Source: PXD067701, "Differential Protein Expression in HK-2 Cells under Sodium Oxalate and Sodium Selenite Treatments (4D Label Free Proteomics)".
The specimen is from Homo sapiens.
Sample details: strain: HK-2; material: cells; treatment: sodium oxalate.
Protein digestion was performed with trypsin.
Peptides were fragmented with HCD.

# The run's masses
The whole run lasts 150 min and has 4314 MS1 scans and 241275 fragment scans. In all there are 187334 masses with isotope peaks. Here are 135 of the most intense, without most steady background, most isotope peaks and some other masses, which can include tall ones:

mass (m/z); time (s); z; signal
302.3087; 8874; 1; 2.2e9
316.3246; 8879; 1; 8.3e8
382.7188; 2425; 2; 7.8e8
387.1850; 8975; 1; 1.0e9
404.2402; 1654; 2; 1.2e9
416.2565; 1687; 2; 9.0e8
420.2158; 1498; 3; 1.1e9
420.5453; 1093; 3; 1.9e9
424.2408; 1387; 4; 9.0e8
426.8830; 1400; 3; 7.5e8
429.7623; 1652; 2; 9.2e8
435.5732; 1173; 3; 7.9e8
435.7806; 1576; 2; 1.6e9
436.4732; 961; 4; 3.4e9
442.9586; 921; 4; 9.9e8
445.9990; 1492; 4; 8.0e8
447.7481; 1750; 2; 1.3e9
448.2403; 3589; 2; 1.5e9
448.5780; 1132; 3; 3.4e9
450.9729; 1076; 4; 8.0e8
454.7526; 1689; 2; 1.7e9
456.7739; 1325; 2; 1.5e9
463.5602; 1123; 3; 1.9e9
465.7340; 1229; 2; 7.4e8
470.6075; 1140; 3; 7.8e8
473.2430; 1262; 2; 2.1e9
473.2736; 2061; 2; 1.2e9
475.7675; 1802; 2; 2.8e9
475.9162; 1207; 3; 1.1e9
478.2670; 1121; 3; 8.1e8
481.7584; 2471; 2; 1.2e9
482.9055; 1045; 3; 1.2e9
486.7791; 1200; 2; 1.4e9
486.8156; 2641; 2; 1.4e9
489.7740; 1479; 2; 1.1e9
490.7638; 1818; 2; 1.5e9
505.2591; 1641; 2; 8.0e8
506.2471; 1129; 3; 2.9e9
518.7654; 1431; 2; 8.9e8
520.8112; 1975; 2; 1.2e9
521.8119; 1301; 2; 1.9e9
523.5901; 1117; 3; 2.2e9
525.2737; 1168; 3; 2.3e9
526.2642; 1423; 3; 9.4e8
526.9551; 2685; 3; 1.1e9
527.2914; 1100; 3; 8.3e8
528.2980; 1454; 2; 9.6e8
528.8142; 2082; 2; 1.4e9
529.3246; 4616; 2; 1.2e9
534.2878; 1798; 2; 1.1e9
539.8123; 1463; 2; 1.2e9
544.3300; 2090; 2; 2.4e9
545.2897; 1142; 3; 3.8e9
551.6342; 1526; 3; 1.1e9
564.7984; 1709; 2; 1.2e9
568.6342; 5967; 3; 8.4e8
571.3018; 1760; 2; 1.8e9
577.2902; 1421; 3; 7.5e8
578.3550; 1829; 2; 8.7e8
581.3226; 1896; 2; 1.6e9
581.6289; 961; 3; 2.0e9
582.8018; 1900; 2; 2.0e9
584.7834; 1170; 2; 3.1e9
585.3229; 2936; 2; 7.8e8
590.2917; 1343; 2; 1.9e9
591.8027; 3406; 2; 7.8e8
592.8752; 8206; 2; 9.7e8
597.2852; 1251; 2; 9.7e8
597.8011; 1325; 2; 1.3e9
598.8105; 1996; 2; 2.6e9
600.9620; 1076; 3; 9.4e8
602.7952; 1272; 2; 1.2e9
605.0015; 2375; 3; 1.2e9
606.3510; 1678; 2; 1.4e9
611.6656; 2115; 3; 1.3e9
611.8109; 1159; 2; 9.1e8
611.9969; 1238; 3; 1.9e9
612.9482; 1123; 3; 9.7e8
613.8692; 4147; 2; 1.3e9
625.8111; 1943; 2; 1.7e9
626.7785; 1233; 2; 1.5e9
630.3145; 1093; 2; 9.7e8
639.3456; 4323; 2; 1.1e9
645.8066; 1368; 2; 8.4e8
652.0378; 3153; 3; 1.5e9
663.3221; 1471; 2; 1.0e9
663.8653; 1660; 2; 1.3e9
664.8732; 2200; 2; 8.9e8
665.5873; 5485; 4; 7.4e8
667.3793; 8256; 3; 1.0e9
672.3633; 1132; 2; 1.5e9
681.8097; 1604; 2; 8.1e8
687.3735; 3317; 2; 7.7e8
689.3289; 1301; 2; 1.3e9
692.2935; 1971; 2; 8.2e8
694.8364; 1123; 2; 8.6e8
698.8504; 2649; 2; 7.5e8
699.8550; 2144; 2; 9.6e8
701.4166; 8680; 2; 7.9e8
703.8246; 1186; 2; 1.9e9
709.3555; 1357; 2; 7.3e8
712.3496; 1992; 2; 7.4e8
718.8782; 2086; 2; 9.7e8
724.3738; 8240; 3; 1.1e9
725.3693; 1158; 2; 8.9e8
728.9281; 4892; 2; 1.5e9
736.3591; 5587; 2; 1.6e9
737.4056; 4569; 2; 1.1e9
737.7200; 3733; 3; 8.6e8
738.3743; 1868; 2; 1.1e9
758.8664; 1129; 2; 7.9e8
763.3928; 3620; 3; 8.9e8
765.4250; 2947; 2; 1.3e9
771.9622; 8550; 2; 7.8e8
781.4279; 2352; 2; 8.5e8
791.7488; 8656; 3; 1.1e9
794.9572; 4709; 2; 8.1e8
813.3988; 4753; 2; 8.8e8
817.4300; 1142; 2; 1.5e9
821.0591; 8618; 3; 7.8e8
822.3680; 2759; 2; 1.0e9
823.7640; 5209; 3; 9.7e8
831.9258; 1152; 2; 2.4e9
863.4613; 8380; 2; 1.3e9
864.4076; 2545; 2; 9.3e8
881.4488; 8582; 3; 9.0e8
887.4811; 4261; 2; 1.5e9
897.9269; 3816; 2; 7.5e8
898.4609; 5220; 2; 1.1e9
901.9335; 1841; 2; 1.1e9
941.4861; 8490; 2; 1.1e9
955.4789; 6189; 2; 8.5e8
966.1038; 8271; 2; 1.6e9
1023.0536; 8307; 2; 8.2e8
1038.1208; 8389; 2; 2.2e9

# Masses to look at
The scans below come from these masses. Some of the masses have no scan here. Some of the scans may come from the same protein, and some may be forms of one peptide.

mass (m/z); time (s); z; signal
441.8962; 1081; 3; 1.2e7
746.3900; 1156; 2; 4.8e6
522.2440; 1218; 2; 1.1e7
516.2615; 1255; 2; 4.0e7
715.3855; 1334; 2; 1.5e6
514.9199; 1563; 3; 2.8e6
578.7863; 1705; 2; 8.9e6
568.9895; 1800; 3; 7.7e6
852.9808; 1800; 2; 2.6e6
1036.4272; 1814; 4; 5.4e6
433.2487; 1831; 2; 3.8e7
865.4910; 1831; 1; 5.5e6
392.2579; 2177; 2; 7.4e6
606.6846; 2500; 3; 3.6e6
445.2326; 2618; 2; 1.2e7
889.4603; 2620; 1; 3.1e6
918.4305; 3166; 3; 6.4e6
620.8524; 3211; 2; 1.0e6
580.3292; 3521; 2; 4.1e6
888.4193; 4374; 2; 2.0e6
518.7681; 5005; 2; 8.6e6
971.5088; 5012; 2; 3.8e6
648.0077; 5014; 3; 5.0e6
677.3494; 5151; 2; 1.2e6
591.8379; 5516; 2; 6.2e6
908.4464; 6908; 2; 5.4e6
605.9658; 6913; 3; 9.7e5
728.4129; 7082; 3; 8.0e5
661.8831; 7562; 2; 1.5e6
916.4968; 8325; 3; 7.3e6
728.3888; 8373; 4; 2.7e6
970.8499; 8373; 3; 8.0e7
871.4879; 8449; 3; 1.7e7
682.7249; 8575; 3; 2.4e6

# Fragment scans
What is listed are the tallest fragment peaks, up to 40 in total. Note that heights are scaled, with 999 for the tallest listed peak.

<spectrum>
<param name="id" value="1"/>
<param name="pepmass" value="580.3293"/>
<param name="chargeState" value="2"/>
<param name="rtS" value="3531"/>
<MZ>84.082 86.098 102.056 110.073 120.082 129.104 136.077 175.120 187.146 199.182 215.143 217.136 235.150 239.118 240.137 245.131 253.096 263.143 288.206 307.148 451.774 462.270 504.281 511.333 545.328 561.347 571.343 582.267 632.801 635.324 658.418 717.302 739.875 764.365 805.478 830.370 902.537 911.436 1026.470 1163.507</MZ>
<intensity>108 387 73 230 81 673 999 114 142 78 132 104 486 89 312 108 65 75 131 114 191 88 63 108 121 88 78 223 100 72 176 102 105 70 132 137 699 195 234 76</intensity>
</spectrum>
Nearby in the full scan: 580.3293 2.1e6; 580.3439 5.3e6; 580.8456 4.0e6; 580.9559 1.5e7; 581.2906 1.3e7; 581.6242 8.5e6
Possible sequences:
  ELENLVSSLR (0.40)
  none of these (0.60)
Source protein: Tenascin (TNC, P24821), if the peptide is right
Assigned peaks: y1 at 175.120, y2 at 288.206, y4 at 462.270, y5 at 561.347, b5-NH3 at 582.267, a1 at 102.056, a2 at 215.143, L/I immonium at 86.098

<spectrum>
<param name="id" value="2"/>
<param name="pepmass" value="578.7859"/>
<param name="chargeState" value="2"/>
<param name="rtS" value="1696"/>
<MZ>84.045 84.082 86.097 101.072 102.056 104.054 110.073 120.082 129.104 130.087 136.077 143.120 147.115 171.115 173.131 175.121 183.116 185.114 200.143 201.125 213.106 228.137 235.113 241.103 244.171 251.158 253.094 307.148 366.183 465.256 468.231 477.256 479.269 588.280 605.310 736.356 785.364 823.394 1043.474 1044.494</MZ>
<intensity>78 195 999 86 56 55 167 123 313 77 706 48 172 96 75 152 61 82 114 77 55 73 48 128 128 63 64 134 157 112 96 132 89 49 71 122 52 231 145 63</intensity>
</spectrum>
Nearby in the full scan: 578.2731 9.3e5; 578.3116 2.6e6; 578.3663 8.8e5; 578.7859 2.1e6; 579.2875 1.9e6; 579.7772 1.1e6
Possible sequences:
  LGYSMQGLC(cam)K (0.99)
Source protein: Isoform B of Solute carrier family 25 member 3 (SLC25A3, Q00325-2) (or a close relative)
Assigned peaks: y1 at 147.115, y2 at 307.148, y4 at 477.256, y5 at 605.310, y6 at 736.356, y7 at 823.394, y9 at 1043.474, b2 at 171.115, y1-H2O at 129.104, y1-NH3 at 130.087, y5-NH3 at 588.280, a2 at 143.120, Q-NH3 immonium at 84.045, K-NH3 immonium at 84.082, L/I immonium at 86.097, Q immonium at 101.072, M immonium at 104.054, Y immonium at 136.077

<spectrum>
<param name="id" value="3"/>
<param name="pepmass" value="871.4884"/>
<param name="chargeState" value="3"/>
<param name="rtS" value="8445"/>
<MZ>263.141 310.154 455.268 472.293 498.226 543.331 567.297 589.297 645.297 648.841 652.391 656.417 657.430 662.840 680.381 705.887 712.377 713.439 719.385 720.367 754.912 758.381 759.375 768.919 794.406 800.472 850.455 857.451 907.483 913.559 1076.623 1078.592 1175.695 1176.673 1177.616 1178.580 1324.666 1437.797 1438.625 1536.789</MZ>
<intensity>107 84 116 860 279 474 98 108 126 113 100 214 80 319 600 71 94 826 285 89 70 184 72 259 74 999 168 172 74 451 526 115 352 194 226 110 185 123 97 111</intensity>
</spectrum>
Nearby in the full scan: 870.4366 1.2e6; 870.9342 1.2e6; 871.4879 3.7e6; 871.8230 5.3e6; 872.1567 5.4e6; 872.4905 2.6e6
Possible sequences:
  TAHISGLPPSTDFIVYLSGLAPSIR (0.99)
Source protein: Tenascin (TNC, P24821)
Assigned peaks: y4 at 472.293, y5 at 543.331, y6 at 656.417, y7 at 713.439, y8 at 800.472, y9 at 913.559, y10 at 1076.623, y11 at 1175.695, b3 at 310.154, b6 at 567.297, b7 at 680.381, b12++ at 589.297, b13 at 1324.666, b13++ at 662.840, b14++ at 719.385, b15++ at 768.919, b16++ at 850.455, y4-NH3 at 455.268, internal VY at 263.141, internal PPSTD at 498.226, internal PPSTDF at 645.297

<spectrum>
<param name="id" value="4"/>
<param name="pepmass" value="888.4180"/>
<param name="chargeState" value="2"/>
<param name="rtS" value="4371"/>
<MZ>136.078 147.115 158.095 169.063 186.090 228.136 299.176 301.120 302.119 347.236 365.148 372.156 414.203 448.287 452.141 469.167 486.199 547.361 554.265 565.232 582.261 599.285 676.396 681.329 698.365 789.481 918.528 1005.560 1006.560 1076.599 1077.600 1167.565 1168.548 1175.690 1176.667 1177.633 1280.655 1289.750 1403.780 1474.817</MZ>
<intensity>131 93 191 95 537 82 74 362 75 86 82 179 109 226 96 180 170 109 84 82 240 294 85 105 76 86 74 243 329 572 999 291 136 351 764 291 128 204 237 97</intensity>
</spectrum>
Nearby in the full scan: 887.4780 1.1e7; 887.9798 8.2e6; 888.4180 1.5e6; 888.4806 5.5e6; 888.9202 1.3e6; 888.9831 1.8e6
Possible sequences:
  YSNMLGEENTYLWR (0.25)
  none of these (0.75)
Source protein: Isoform B of Solute carrier family 25 member 3 (SLC25A3, Q00325-2) (or a close relative), if the peptide is right
Assigned peaks: y9 at 1167.565, b3 at 365.148, y1-NH3 at 158.095, Y immonium at 136.078

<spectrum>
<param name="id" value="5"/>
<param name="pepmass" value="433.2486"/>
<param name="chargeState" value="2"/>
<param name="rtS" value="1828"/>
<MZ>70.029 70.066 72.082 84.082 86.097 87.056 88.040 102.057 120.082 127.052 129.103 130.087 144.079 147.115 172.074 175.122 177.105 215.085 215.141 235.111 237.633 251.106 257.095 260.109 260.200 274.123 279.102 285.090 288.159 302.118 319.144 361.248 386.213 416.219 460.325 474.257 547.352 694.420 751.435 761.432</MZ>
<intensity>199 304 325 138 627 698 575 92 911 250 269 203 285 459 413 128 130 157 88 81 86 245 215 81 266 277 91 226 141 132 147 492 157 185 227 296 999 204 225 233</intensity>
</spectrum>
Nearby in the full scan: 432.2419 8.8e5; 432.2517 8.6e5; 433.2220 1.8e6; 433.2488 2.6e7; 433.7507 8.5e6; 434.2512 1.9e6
Possible sequences:
  NGFSVTLK (0.99)
Source protein: Isoform B of Solute carrier family 25 member 3 (SLC25A3, Q00325-2) (or a close relative)
Assigned peaks: y1 at 147.115, y2 at 260.200, y3 at 361.248, y4 at 460.325, y5 at 547.352, y6 at 694.420, y7 at 751.435, b2 at 172.074, b3 at 319.144, y1-H2O at 129.103, y1-NH3 at 130.087, b3-NH3 at 302.118, a1 at 87.056, a2 at 144.079, internal TL at 215.141, internal FS at 235.111, internal SVT at 288.159, V immonium at 72.082, K-NH3 immonium at 84.082, L/I immonium at 86.097, F immonium at 120.082

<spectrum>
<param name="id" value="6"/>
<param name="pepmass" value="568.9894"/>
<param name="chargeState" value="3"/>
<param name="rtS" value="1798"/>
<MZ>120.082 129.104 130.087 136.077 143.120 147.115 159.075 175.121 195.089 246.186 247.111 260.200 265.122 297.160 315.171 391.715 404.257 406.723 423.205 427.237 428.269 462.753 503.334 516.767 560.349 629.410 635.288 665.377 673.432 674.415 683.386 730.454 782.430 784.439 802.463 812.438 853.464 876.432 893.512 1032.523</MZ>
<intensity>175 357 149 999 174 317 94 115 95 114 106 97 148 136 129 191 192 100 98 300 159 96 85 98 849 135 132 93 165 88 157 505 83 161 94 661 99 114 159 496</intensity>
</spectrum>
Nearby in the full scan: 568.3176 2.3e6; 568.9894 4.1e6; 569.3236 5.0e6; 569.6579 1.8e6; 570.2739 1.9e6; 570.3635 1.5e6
Possible sequences:
  TGLRPGTEYGIGVSAVK (0.99)
Source protein: Tenascin (TNC, P24821)
Assigned peaks: y1 at 147.115, y2 at 246.186, y4 at 404.257, y5 at 503.334, y6 at 560.349, y7 at 673.432, y8 at 730.454, y9 at 893.512, y16++ at 802.463, b2 at 159.075, b4 at 428.269, b7 at 683.386, b8 at 812.438, b8++ at 406.723, b10 at 1032.523, b10++ at 516.767, y1-H2O at 129.104, y1-NH3 at 130.087, b7-H2O at 665.377, a8 at 784.439, internal GVSA at 315.171, Y immonium at 136.077

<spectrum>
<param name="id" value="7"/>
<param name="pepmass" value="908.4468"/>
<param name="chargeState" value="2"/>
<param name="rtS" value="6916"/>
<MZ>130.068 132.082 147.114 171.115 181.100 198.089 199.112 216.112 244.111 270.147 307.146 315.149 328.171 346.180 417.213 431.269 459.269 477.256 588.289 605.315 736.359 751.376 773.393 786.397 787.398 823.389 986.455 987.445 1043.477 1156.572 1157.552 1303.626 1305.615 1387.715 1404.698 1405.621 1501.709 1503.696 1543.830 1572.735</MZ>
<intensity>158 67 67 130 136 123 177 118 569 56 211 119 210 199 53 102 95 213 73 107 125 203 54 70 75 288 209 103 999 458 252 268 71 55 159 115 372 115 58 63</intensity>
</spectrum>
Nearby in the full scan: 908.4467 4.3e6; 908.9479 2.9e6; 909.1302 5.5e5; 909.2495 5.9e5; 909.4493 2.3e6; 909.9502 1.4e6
Relative to scan 2, the neutral mass is about 659.32 Da heavier. The peaks in common include that scan's y1, y2, y4, y5, y6, y7 and y9.
Possible sequences:
  GWAPTFLGYSMQGLC(cam)K (0.99)
Source protein: Isoform B of Solute carrier family 25 member 3 (SLC25A3, Q00325-2) (or a close relative)
Assigned peaks: y1 at 147.114, y2 at 307.146, y4 at 477.256, y5 at 605.315, y6 at 736.359, y7 at 823.389, y8 at 986.455, y9 at 1043.477, y10 at 1156.572, y11 at 1303.626, y12 at 1404.698, y13 at 1501.709, y13++ at 751.376, b2 at 244.111, b3 at 315.149, b7 at 773.393, y5-NH3 at 588.289, a2 at 216.112, internal LG at 171.115, internal PT-H2O at 181.100, internal PT at 199.112, internal APT at 270.147, internal PTF-H2O at 328.171, internal PTF at 346.180, internal PTFL at 459.269

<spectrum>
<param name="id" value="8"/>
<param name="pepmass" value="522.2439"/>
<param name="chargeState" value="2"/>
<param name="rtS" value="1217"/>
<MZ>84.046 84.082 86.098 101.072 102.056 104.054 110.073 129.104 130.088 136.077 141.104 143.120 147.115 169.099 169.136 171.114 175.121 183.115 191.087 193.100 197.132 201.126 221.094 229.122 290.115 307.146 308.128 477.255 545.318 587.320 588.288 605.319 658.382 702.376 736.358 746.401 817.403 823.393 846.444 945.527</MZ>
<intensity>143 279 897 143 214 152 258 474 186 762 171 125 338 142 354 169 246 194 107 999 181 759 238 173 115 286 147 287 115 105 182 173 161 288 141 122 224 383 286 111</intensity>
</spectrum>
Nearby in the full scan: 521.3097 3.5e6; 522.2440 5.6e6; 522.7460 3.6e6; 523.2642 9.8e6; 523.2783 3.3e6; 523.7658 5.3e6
Compared with scan 2, this peptide measures about 113.08 Da lighter. The peaks in common include that scan's y1, y2, y4, y5, y6 and y7.
Possible sequences:
  GYSMQGLC(cam)K (0.99)
Source protein: Isoform B of Solute carrier family 25 member 3 (SLC25A3, Q00325-2) (or a close relative)
Assigned peaks: y1 at 147.115, y2 at 307.146, y4 at 477.255, y5 at 605.319, y6 at 736.358, y7 at 823.393, b2 at 221.094, b3 at 308.128, y1-H2O at 129.104, y1-NH3 at 130.088, y5-NH3 at 588.288, b3-H2O at 290.115, a2 at 193.100, internal GL-CO at 143.120, internal GL at 171.114, Q-NH3 immonium at 84.046, K-NH3 immonium at 84.082, L/I immonium at 86.098, Q immonium at 101.072, M immonium at 104.054, Y immonium at 136.077

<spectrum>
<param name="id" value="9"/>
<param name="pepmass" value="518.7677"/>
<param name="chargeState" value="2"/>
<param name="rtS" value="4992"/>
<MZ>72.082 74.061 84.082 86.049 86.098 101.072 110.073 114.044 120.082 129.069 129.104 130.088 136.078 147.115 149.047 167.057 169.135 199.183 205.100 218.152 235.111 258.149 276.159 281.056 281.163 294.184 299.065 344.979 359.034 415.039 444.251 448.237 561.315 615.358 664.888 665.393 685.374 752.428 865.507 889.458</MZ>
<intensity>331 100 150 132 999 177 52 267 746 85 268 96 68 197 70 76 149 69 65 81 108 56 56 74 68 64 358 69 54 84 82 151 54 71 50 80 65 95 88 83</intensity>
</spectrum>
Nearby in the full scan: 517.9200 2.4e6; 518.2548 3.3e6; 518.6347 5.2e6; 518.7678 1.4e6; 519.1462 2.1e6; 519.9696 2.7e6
Possible sequences:
  FGFYEVFK (0.95)
Source protein: Isoform B of Solute carrier family 25 member 3 (SLC25A3, Q00325-2) (or a close relative)
Assigned peaks: y1 at 147.115, y2 at 294.184, y7 at 889.458, b2 at 205.100, y1-H2O at 129.104, y1-NH3 at 130.088, V immonium at 72.082, K-NH3 immonium at 84.082, F immonium at 120.082, Y immonium at 136.078

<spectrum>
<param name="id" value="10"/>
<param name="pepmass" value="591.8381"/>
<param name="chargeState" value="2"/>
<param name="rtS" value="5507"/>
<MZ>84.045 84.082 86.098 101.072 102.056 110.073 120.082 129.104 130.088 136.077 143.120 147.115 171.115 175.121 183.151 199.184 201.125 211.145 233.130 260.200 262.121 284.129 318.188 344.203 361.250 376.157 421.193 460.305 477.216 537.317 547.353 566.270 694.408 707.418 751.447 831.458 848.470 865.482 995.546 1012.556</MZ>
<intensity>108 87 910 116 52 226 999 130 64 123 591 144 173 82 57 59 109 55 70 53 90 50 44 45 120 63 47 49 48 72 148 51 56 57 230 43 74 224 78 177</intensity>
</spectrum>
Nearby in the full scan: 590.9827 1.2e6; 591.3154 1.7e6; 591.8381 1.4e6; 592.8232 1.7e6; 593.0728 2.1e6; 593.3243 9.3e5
Relative to scan 5, this peptide measures about 317.18 Da heavier. Recurring here: scan 5's y1, y2, y3, y5, y6 and y7.
Possible sequences:
  GIFNGFSVTLK (0.99)
Source protein: Isoform B of Solute carrier family 25 member 3 (SLC25A3, Q00325-2) (or a close relative)
Assigned peaks: y1 at 147.115, y2 at 260.200, y3 at 361.250, y5 at 547.353, y6 at 694.408, y7 at 751.447, y8 at 865.482, y9 at 1012.556, b2 at 171.115, b3 at 318.188, y1-H2O at 129.104, y1-NH3 at 130.088, y8-NH3 at 848.470, y9-NH3 at 995.546, a2 at 143.120, internal VT at 201.125, internal FN at 262.121, K-NH3 immonium at 84.082, L/I immonium at 86.098, F immonium at 120.082

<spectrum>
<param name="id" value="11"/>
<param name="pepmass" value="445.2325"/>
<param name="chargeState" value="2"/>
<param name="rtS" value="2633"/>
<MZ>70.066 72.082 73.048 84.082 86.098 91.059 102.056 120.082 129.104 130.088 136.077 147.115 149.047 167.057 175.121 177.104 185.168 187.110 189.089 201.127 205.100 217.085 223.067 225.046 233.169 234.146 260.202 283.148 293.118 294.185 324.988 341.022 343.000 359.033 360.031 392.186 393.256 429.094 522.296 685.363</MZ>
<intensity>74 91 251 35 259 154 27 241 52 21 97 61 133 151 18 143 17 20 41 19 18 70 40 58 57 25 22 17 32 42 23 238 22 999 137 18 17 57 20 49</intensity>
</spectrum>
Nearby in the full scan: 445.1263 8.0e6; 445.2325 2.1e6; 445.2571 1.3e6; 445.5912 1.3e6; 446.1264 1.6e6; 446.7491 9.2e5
Possible sequences:
  GFYEVFK (0.90)
Source protein: Isoform B of Solute carrier family 25 member 3 (SLC25A3, Q00325-2) (or a close relative)
Assigned peaks: y1 at 147.115, y2 at 294.185, y3 at 393.256, y4 at 522.296, y5 at 685.363, b2 at 205.100, y1-H2O at 129.104, y1-NH3 at 130.088, a2 at 177.104, internal YEV at 392.186, V immonium at 72.082, K-NH3 immonium at 84.082, E immonium at 102.056, F immonium at 120.082, Y immonium at 136.077

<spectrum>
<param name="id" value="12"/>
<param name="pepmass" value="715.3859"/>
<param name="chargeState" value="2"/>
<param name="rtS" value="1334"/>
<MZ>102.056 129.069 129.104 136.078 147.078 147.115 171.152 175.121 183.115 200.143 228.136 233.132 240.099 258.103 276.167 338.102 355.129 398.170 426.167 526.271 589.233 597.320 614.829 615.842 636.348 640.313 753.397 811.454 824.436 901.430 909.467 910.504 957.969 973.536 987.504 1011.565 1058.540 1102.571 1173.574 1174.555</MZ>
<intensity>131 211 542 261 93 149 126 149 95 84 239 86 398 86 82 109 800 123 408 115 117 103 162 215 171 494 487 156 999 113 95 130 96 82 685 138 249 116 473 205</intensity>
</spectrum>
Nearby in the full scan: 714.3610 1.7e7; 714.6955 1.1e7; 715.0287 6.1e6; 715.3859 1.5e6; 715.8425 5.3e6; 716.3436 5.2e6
Possible sequences:
  GTPYTVTLHGEVR (0.85)
  none of these (0.15)
Source protein: Tenascin (TNC, P24821)
Assigned peaks: y1 at 175.121, y5 at 597.320, y7 at 811.454, y8 at 910.504, y9 at 1011.565, y11++ at 636.348, a3 at 228.136, E immonium at 102.056, Y immonium at 136.078

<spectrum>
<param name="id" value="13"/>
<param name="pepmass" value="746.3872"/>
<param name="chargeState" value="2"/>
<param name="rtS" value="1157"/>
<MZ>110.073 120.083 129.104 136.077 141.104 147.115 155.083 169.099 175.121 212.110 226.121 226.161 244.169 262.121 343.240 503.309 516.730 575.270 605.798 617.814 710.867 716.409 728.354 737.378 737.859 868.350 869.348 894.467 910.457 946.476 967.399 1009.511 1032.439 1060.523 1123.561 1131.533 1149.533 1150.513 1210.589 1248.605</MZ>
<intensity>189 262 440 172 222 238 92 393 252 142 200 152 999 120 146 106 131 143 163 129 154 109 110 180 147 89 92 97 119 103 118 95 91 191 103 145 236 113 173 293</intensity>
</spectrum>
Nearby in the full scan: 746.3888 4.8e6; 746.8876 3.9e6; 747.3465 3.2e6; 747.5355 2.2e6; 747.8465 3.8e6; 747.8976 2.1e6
Possible sequences:
  APISGGDHAEVDVPK (0.99)
Source protein: Tenascin (TNC, P24821)
Assigned peaks: y1 at 147.115, y2 at 244.169, y3 at 343.240, y9 at 1009.511, y11 at 1123.561, y12 at 1210.589, y12++ at 605.798, y14++ at 710.867, b2 at 169.099, b12 at 1149.533, b12++ at 575.270, b13 at 1248.605, y1-H2O at 129.104, b12-H2O at 1131.533, a2 at 141.104, precursor-H2O++ at 737.378, H immonium at 110.073

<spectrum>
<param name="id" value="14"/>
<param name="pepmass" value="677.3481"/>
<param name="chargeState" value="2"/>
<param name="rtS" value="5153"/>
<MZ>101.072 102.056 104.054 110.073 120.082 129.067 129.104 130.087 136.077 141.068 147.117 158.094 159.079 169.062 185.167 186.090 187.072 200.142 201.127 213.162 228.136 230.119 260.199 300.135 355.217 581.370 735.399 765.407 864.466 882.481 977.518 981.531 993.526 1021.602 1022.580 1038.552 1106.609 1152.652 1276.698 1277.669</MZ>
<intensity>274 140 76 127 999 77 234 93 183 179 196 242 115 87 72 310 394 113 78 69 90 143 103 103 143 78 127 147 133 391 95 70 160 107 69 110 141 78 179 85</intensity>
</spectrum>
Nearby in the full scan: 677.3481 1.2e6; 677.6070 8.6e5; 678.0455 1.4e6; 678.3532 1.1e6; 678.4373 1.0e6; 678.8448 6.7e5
Possible sequences:
  ADEGVFDNFVLK (0.99)
Source protein: Tenascin (TNC, P24821)
Assigned peaks: y2 at 260.199, y6 at 735.399, y7 at 882.481, y8 at 981.531, y9 at 1038.552, b2 at 187.072, y1-H2O at 129.104, y1-NH3 at 130.087, y7-H2O at 864.466, b2-H2O at 169.062, a2 at 159.079, E immonium at 102.056, F immonium at 120.082

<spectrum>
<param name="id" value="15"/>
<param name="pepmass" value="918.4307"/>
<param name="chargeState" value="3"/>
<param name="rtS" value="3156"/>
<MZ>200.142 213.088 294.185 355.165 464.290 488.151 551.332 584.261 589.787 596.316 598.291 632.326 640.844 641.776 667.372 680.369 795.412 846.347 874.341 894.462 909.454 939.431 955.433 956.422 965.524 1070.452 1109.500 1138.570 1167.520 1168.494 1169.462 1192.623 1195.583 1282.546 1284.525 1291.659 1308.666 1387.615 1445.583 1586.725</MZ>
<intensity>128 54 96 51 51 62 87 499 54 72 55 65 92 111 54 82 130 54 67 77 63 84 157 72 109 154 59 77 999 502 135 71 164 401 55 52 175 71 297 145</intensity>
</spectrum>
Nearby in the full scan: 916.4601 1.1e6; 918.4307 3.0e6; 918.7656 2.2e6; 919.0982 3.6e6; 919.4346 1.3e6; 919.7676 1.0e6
Possible sequences:
  AKPEGALQNNDGLYDPDC(cam)DESGLFK (0.99)
Source protein: Epithelial cell adhesion molecule (EPCAM, P16422)
Assigned peaks: y2 at 294.185, y4 at 464.290, y5 at 551.332, y6 at 680.369, y7 at 795.412, y8 at 955.433, y9 at 1070.452, y10 at 1167.520, y10++ at 584.261, y11 at 1282.546, y11++ at 641.776, y12 at 1445.583, b2 at 200.142, b7 at 667.372, b11 at 1138.570, b12 at 1195.583, b12++ at 598.291, b13 at 1308.666, b12-NH3++ at 589.787, b13-NH3 at 1291.659, internal DP at 213.088, internal PEGA at 355.165, internal DPDC(cam) at 488.151

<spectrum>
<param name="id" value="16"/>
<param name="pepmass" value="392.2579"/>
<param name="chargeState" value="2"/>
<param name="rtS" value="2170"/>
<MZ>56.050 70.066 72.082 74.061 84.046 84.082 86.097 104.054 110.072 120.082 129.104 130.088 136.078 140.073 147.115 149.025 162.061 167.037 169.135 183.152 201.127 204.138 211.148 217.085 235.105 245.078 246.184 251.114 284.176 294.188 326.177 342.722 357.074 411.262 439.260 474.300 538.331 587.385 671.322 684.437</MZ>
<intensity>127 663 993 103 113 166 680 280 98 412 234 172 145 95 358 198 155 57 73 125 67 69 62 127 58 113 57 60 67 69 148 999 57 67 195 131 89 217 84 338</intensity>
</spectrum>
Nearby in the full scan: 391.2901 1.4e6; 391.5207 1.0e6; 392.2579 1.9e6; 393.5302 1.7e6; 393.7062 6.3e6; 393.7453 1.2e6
Possible sequences:
  VPLDLVK (0.90)
  VPLVEVK (0.05)
Another sequence also explains some of the peaks.
Source protein: Isoform B of Solute carrier family 25 member 3 (SLC25A3, Q00325-2) (or a close relative)
Assigned peaks for the first candidate: y1 at 147.115, y2 at 246.184, y4 at 474.300, y5 at 587.385, y6 at 684.437, y6++ at 342.722, b5 at 538.331, y1-H2O at 129.104, y1-NH3 at 130.088, a2 at 169.135, internal PL-CO at 183.152, internal PL at 211.148, internal PLD at 326.177, internal PLDL at 439.260, P immonium at 70.066, V immonium at 72.082, K-NH3 immonium at 84.082, L/I immonium at 86.097

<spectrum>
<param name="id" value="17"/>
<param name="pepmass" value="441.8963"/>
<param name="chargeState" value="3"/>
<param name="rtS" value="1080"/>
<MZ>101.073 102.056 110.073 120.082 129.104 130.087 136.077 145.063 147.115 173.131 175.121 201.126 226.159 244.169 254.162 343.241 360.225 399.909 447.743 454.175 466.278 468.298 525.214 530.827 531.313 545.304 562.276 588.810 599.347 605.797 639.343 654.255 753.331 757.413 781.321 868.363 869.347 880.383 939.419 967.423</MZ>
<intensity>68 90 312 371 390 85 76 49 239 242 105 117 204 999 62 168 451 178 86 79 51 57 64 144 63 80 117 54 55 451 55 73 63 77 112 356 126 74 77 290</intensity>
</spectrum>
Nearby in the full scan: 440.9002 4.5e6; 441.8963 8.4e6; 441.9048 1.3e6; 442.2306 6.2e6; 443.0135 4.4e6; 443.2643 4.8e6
Relative to scan 13, the neutral mass is about 168.09 Da lighter. Recurring here: scan 13's y1, y2, y3 and y12++.
Possible sequences:
  ISGGDHAEVDVPK (0.99)
Source protein: Tenascin (TNC, P24821)
Assigned peaks: y1 at 147.115, y2 at 244.169, y3 at 343.241, y7 at 757.413, y8++ at 447.743, y11++ at 562.276, y12++ at 605.797, b2 at 201.126, y1-H2O at 129.104, y1-NH3 at 130.087, y2-H2O at 226.159, a2 at 173.131, E immonium at 102.056, H immonium at 110.073

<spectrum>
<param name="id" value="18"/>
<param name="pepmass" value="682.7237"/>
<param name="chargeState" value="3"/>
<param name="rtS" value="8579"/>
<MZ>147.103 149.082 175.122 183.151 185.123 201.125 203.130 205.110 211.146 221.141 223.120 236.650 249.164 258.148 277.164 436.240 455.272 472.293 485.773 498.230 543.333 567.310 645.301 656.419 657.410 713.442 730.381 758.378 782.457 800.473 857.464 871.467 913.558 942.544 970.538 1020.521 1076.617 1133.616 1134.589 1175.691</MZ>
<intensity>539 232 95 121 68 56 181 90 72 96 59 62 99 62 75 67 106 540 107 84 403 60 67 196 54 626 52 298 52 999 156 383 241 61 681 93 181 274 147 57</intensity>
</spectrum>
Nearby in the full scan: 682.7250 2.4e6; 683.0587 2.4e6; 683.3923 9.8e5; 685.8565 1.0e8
Relative to scan 3, the neutral mass is about 566.29 Da lighter. Shared peaks include that scan's y4, y5, y6, y7, y8, y9, y10 and y11. Shifted by that mass: that scan's b13 to 758.378 (b7 here).
Possible sequences:
  LPPSTDFIVYLSGLAPSIR (0.99)
Source protein: Tenascin (TNC, P24821)
Assigned peaks: y1 at 175.122, y4 at 472.293, y4++ at 236.650, y5 at 543.333, y6 at 656.419, y7 at 713.442, y8 at 800.473, y9 at 913.558, y10 at 1076.617, y11 at 1175.691, b2 at 211.146, b7 at 758.378, b8 at 871.467, b9 at 970.538, y4-NH3 at 455.272, y8-H2O at 782.457, a2 at 183.151, a7 at 730.381, a9 at 942.544, internal LS at 201.125, internal LSG at 258.148

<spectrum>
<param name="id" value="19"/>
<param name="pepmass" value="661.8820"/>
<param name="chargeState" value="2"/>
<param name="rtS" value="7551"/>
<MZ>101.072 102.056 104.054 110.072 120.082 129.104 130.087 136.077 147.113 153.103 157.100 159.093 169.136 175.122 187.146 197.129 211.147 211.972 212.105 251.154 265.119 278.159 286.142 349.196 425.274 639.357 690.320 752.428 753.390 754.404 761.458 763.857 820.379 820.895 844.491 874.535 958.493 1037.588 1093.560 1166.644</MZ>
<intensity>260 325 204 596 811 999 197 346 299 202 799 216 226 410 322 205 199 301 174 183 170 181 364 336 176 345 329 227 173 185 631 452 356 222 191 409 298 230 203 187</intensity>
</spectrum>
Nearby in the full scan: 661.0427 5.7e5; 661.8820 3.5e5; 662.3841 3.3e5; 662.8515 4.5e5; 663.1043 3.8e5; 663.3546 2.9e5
Possible sequences:
  GVEYLVSIIAMK (0.99)
Source protein: Tenascin (TNC, P24821)
Assigned peaks: y1 at 147.113, y3 at 349.196, y7 at 761.458, y8 at 874.535, y9 at 1037.588, y10 at 1166.644, b2 at 157.100, b3 at 286.142, y1-NH3 at 130.087, a2 at 129.104, E immonium at 102.056, M immonium at 104.054, Y immonium at 136.077

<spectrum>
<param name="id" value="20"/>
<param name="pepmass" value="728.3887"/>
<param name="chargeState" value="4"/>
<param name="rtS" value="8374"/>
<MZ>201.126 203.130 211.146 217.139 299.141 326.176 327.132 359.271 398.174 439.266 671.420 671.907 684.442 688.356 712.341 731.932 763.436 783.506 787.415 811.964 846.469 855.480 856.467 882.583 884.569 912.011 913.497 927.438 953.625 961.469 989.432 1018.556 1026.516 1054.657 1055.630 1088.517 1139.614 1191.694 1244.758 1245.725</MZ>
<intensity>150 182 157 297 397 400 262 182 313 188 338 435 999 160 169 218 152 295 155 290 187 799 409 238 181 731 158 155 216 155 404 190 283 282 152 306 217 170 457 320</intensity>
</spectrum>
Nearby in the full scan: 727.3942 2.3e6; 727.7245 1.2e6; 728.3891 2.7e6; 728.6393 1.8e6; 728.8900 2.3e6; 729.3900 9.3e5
Possible sequences:
  YYALC(cam)GFGGVLSC(cam)GLTHTAVVPLDLVK (0.99)
Source protein: Isoform B of Solute carrier family 25 member 3 (SLC25A3, Q00325-2)
Assigned peaks: y3 at 359.271, y6 at 684.442, y7 at 783.506, y8 at 882.583, y9 at 953.625, y10 at 1054.657, y11 at 1191.694, y14++ at 731.932, y15++ at 811.964, y16++ at 855.480, y17++ at 912.011, y20++ at 1018.556, b2 at 327.132, b3 at 398.174, b9 at 989.432, b10 at 1088.517, y16-H2O++ at 846.469, a2 at 299.141, internal LS at 201.126, internal PL at 211.146, internal PLD at 326.176

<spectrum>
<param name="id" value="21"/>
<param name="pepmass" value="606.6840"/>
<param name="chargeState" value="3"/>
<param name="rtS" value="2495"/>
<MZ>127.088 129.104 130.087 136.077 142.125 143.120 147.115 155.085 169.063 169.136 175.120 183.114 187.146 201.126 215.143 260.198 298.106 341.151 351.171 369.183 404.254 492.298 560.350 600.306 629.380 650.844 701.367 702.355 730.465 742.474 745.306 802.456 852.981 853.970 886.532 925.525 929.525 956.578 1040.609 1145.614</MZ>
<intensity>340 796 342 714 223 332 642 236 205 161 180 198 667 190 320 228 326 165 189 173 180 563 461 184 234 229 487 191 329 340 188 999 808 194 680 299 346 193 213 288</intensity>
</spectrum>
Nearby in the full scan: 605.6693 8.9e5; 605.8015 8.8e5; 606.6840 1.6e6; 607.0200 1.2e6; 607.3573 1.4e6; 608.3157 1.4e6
Against scan 6, this peptide measures about 113.08 Da heavier. Recurring here: that scan's y1, y4, y6, y8 and y16++. Shifted by that mass: that scan's b8 to 925.525 (b9 here), b10 to 1145.614 (b11 here).
Possible sequences:
  LTGLRPGTEYGIGVSAVK (0.90)
Source protein: Tenascin (TNC, P24821)
Assigned peaks: y1 at 147.115, y4 at 404.254, y6 at 560.350, y8 at 730.465, y16++ at 802.456, y17++ at 852.981, b2 at 215.143, b9 at 925.525, b11 at 1145.614, y1-H2O at 129.104, y1-NH3 at 130.087, a2 at 187.146, internal PG-CO at 127.088, internal PG at 155.085, Y immonium at 136.077

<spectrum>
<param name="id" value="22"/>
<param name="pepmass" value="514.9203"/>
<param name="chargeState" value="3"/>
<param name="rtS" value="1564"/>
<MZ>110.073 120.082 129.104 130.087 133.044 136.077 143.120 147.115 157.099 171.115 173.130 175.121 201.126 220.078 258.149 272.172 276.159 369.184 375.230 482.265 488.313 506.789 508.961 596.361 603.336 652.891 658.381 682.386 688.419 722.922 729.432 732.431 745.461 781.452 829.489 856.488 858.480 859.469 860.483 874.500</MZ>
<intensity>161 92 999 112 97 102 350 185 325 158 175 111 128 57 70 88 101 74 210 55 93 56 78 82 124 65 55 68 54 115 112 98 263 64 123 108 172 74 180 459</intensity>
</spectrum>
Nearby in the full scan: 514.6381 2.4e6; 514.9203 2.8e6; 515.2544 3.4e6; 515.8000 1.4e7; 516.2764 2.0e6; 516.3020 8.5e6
Possible sequences:
  C(cam)SDNDGIVHIAVDK (0.60)
  none of these (0.40)
Source protein: Inner nuclear membrane protein Man1 (LEMD3, Q9Y2U8), if the peptide is right
Assigned peaks: y1 at 147.115, y6 at 682.386, y7 at 781.452, y1-H2O at 129.104, y1-NH3 at 130.087, a1 at 133.044, a2 at 220.078, H immonium at 110.073

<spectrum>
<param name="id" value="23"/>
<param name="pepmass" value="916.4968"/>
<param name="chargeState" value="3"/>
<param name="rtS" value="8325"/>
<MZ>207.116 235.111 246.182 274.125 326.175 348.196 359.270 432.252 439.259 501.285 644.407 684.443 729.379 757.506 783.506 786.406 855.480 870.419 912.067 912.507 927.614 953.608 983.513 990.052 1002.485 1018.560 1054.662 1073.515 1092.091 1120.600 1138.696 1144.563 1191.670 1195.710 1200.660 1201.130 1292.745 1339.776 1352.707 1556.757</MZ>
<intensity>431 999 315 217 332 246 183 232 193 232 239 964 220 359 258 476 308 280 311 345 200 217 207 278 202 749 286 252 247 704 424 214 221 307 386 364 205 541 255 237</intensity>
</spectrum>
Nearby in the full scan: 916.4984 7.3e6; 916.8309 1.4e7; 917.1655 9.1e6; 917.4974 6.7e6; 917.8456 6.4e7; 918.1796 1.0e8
Relative to scan 20, this peptide measures about 163.06 Da lighter. Shared peaks include scan 20's y3, y6, y7, y9, y10, y16++ and y20++. Shifted by that mass: that scan's b3 to 235.111 (b2 here).
Possible sequences:
  YALC(cam)GFGGVLSC(cam)GLTHTAVVPLDLVK (0.99)
Source protein: Isoform B of Solute carrier family 25 member 3 (SLC25A3, Q00325-2)
Assigned peaks: y2 at 246.182, y3 at 359.270, y6 at 684.443, y7 at 783.506, y9 at 953.608, y10 at 1054.662, y12 at 1292.745, y16++ at 855.480, y19++ at 990.052, y20++ at 1018.560, y21++ at 1092.091, y22++ at 1120.600, b2 at 235.111, b3 at 348.196, b15 at 1556.757, a2 at 207.116, internal PLD at 326.175, internal PLDL at 439.259

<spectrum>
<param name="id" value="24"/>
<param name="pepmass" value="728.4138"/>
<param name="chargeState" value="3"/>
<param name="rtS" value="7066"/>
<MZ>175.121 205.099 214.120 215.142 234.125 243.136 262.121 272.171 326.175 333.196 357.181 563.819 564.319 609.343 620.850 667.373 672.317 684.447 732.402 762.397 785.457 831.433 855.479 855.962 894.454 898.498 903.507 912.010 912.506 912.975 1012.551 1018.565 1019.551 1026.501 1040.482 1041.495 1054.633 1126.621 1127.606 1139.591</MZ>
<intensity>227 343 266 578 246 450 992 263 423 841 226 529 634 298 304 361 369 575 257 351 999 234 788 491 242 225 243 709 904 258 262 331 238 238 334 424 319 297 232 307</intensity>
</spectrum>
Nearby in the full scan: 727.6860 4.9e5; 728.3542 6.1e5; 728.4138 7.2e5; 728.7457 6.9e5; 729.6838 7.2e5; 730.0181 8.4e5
Against scan 23, this peptide measures about 564.25 Da lighter. The peaks in common include scan 23's y6, y16++ and y20++.
Possible sequences:
  FGGVLSC(cam)GLTHTAVVPLDLVK (0.65)
  none of these (0.35)
Source protein: Isoform B of Solute carrier family 25 member 3 (SLC25A3, Q00325-2), if the peptide is right
Assigned peaks: y6 at 684.447, y10 at 1054.633, y16++ at 855.479, y17++ at 912.010, y20++ at 1018.565, b2 at 205.099, b3 at 262.121, b18++ at 912.975, y17-NH3++ at 903.507, a3 at 234.125, internal GGV at 214.120, internal PLD at 326.175, y17++ isotope at 912.506

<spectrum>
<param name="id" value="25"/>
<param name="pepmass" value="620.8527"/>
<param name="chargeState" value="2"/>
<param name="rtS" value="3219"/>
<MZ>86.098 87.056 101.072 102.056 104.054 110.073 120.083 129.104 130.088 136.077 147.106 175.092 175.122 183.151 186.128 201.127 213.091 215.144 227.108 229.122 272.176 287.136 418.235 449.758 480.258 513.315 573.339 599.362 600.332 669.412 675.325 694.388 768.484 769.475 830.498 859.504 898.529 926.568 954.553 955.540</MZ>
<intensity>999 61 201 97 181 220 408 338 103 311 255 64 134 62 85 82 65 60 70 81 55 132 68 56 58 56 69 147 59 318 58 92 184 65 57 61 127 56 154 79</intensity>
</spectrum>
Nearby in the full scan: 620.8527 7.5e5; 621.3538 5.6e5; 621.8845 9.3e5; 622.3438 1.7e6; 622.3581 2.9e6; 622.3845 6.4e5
Possible sequences:
  TGQWVGVQLPR (0.99)
Source protein: Tenascin (TNC, P24821)
Assigned peaks: y1 at 175.122, y2 at 272.176, y4 at 513.315, y6 at 669.412, y7 at 768.484, y8 at 954.553, b3 at 287.136, L/I immonium at 86.098, Q immonium at 101.072

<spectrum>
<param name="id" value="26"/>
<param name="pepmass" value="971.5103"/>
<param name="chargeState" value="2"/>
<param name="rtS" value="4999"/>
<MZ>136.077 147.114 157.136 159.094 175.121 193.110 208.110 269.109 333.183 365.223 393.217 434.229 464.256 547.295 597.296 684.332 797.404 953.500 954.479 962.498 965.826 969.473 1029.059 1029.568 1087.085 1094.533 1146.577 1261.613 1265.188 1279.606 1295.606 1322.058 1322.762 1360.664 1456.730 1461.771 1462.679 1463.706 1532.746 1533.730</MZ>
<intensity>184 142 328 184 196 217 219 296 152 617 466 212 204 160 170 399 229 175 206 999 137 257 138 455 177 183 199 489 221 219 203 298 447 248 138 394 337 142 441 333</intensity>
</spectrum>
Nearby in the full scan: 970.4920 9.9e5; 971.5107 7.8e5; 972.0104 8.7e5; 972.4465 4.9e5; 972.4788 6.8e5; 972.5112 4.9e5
Possible sequences:
  QPAIATVDSYVISYTGEK (0.99)
Source protein: Tenascin (TNC, P24821)
Assigned peaks: y1 at 147.114, y3 at 333.183, y4 at 434.229, y5 at 597.296, y6 at 684.332, y7 at 797.404, y10 at 1146.577, y11 at 1261.613, y12 at 1360.664, y14 at 1532.746, b2-H2O at 208.110, b4-NH3 at 393.217, b5-NH3 at 464.256, precursor-H2O++ at 962.498, Y immonium at 136.077

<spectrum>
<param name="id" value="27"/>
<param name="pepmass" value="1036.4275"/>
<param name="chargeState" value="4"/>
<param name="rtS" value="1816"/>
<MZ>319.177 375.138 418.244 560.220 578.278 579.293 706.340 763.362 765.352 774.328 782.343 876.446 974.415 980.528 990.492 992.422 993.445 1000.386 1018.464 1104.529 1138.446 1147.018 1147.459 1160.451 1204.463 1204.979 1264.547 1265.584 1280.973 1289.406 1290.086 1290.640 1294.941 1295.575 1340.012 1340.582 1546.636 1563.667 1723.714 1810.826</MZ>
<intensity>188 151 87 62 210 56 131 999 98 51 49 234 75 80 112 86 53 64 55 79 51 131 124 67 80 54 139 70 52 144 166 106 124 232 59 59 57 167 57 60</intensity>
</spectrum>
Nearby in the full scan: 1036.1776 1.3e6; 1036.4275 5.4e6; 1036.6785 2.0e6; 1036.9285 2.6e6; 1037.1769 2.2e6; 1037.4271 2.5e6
Possible sequences:
  C(cam)VDGQC(cam)IC(cam)HEGFTGLDC(cam)GQHSC(cam)PSDC(cam)NNLGQC(cam)VSGR as its M+1 isotope (0.85)
  C(cam)VDGQC(cam)IC(cam)HEGFTGLDC(cam)GQ(deam)HSC(cam)PSDC(cam)NNLGQC(cam)VSGR (0.05)
The 1 Da shift has two readings: isotope or deamidation.
Source protein: Tenascin (TNC, P24821)
Assigned peaks for the first candidate: y3 at 319.177, y4 at 418.244, y5 at 578.278, y6 at 706.340, y7 at 763.362, y8 at 876.446, y9 at 990.492, y10 at 1104.529, y14 at 1563.667, y14++ at 782.343, y15 at 1723.714, y17++ at 974.415, b3 at 375.138, b5 at 560.220, y14-NH3 at 1546.636, y20-NH3++ at 1138.446

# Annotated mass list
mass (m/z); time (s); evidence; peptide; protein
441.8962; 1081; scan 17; ISGGDHAEVDVPK; TNC
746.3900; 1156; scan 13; APISGGDHAEVDVPK; TNC
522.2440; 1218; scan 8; GYSMQGLC(cam)K; SLC25A3 (or a close relative)
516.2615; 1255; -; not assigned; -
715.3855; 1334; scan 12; GTPYTVTLHGEVR; TNC
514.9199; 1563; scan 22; C(cam)SDNDGIVHIAVDK (uncertain); LEMD3, if the peptide is right
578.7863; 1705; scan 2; LGYSMQGLC(cam)K; SLC25A3 (or a close relative)
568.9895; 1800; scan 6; TGLRPGTEYGIGVSAVK; TNC
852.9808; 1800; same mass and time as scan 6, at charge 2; TGLRPGTEYGIGVSAVK; TNC
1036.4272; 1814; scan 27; C(cam)VDGQC(cam)IC(cam)HEGFTGLDC(cam)GQHSC(cam)PSDC(cam)NNLGQC(cam)VSGR as its M+1 isotope; TNC
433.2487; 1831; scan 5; NGFSVTLK; SLC25A3 (or a close relative)
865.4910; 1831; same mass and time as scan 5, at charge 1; NGFSVTLK; SLC25A3 (or a close relative)
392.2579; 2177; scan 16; VPLDLVK; SLC25A3 (or a close relative)
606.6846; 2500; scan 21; LTGLRPGTEYGIGVSAVK; TNC
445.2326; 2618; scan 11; GFYEVFK; SLC25A3 (or a close relative)
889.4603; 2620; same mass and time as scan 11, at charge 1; GFYEVFK; SLC25A3 (or a close relative)
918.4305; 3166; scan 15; AKPEGALQNNDGLYDPDC(cam)DESGLFK; EPCAM
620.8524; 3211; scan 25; TGQWVGVQLPR; TNC
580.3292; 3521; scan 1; ELENLVSSLR (only a guess); TNC, if the peptide is right
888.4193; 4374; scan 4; YSNMLGEENTYLWR (only a guess); SLC25A3 (or a close relative), if the peptide is right
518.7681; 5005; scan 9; FGFYEVFK; SLC25A3 (or a close relative)
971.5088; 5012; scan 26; QPAIATVDSYVISYTGEK; TNC
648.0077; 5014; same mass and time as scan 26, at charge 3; QPAIATVDSYVISYTGEK; TNC
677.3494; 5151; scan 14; ADEGVFDNFVLK; TNC
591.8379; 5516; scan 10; GIFNGFSVTLK; SLC25A3 (or a close relative)
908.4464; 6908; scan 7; GWAPTFLGYSMQGLC(cam)K; SLC25A3 (or a close relative)
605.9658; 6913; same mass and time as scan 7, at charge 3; GWAPTFLGYSMQGLC(cam)K; SLC25A3 (or a close relative)
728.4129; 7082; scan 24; FGGVLSC(cam)GLTHTAVVPLDLVK (uncertain); SLC25A3, if the peptide is right
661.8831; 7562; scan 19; GVEYLVSIIAMK; TNC
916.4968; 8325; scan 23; YALC(cam)GFGGVLSC(cam)GLTHTAVVPLDLVK; SLC25A3
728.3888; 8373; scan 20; YYALC(cam)GFGGVLSC(cam)GLTHTAVVPLDLVK; SLC25A3
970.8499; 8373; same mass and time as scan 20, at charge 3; YYALC(cam)GFGGVLSC(cam)GLTHTAVVPLDLVK; SLC25A3
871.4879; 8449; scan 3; TAHISGLPPSTDFIVYLSGLAPSIR; TNC
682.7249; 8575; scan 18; LPPSTDFIVYLSGLAPSIR; TNC

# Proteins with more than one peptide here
- Scans 2, 5, 7, 8, 9, 10, 11, 16, 20 and 23: 10 peptides of Isoform B of Solute carrier family 25 member 3 (SLC25A3, Q00325-2). These scans cover residues 63-89, 101-111 and 121-144 of its 361 residues. 8 of the peptides could also come from a close relative. Scans 4 and 24 may belong here too.
- Scans 3, 6, 12, 13, 14, 17, 18, 19, 21, 25, 26 and 27: 12 peptides of Tenascin (TNC, P24821). These scans cover residues 573-608, 928-942, 952-969, 1023-1033, 1319-1331, 1492-1516, 1642-1653, 1772-1783 and 1820-1837 of its 2201 residues. Scan 1 may belong here too.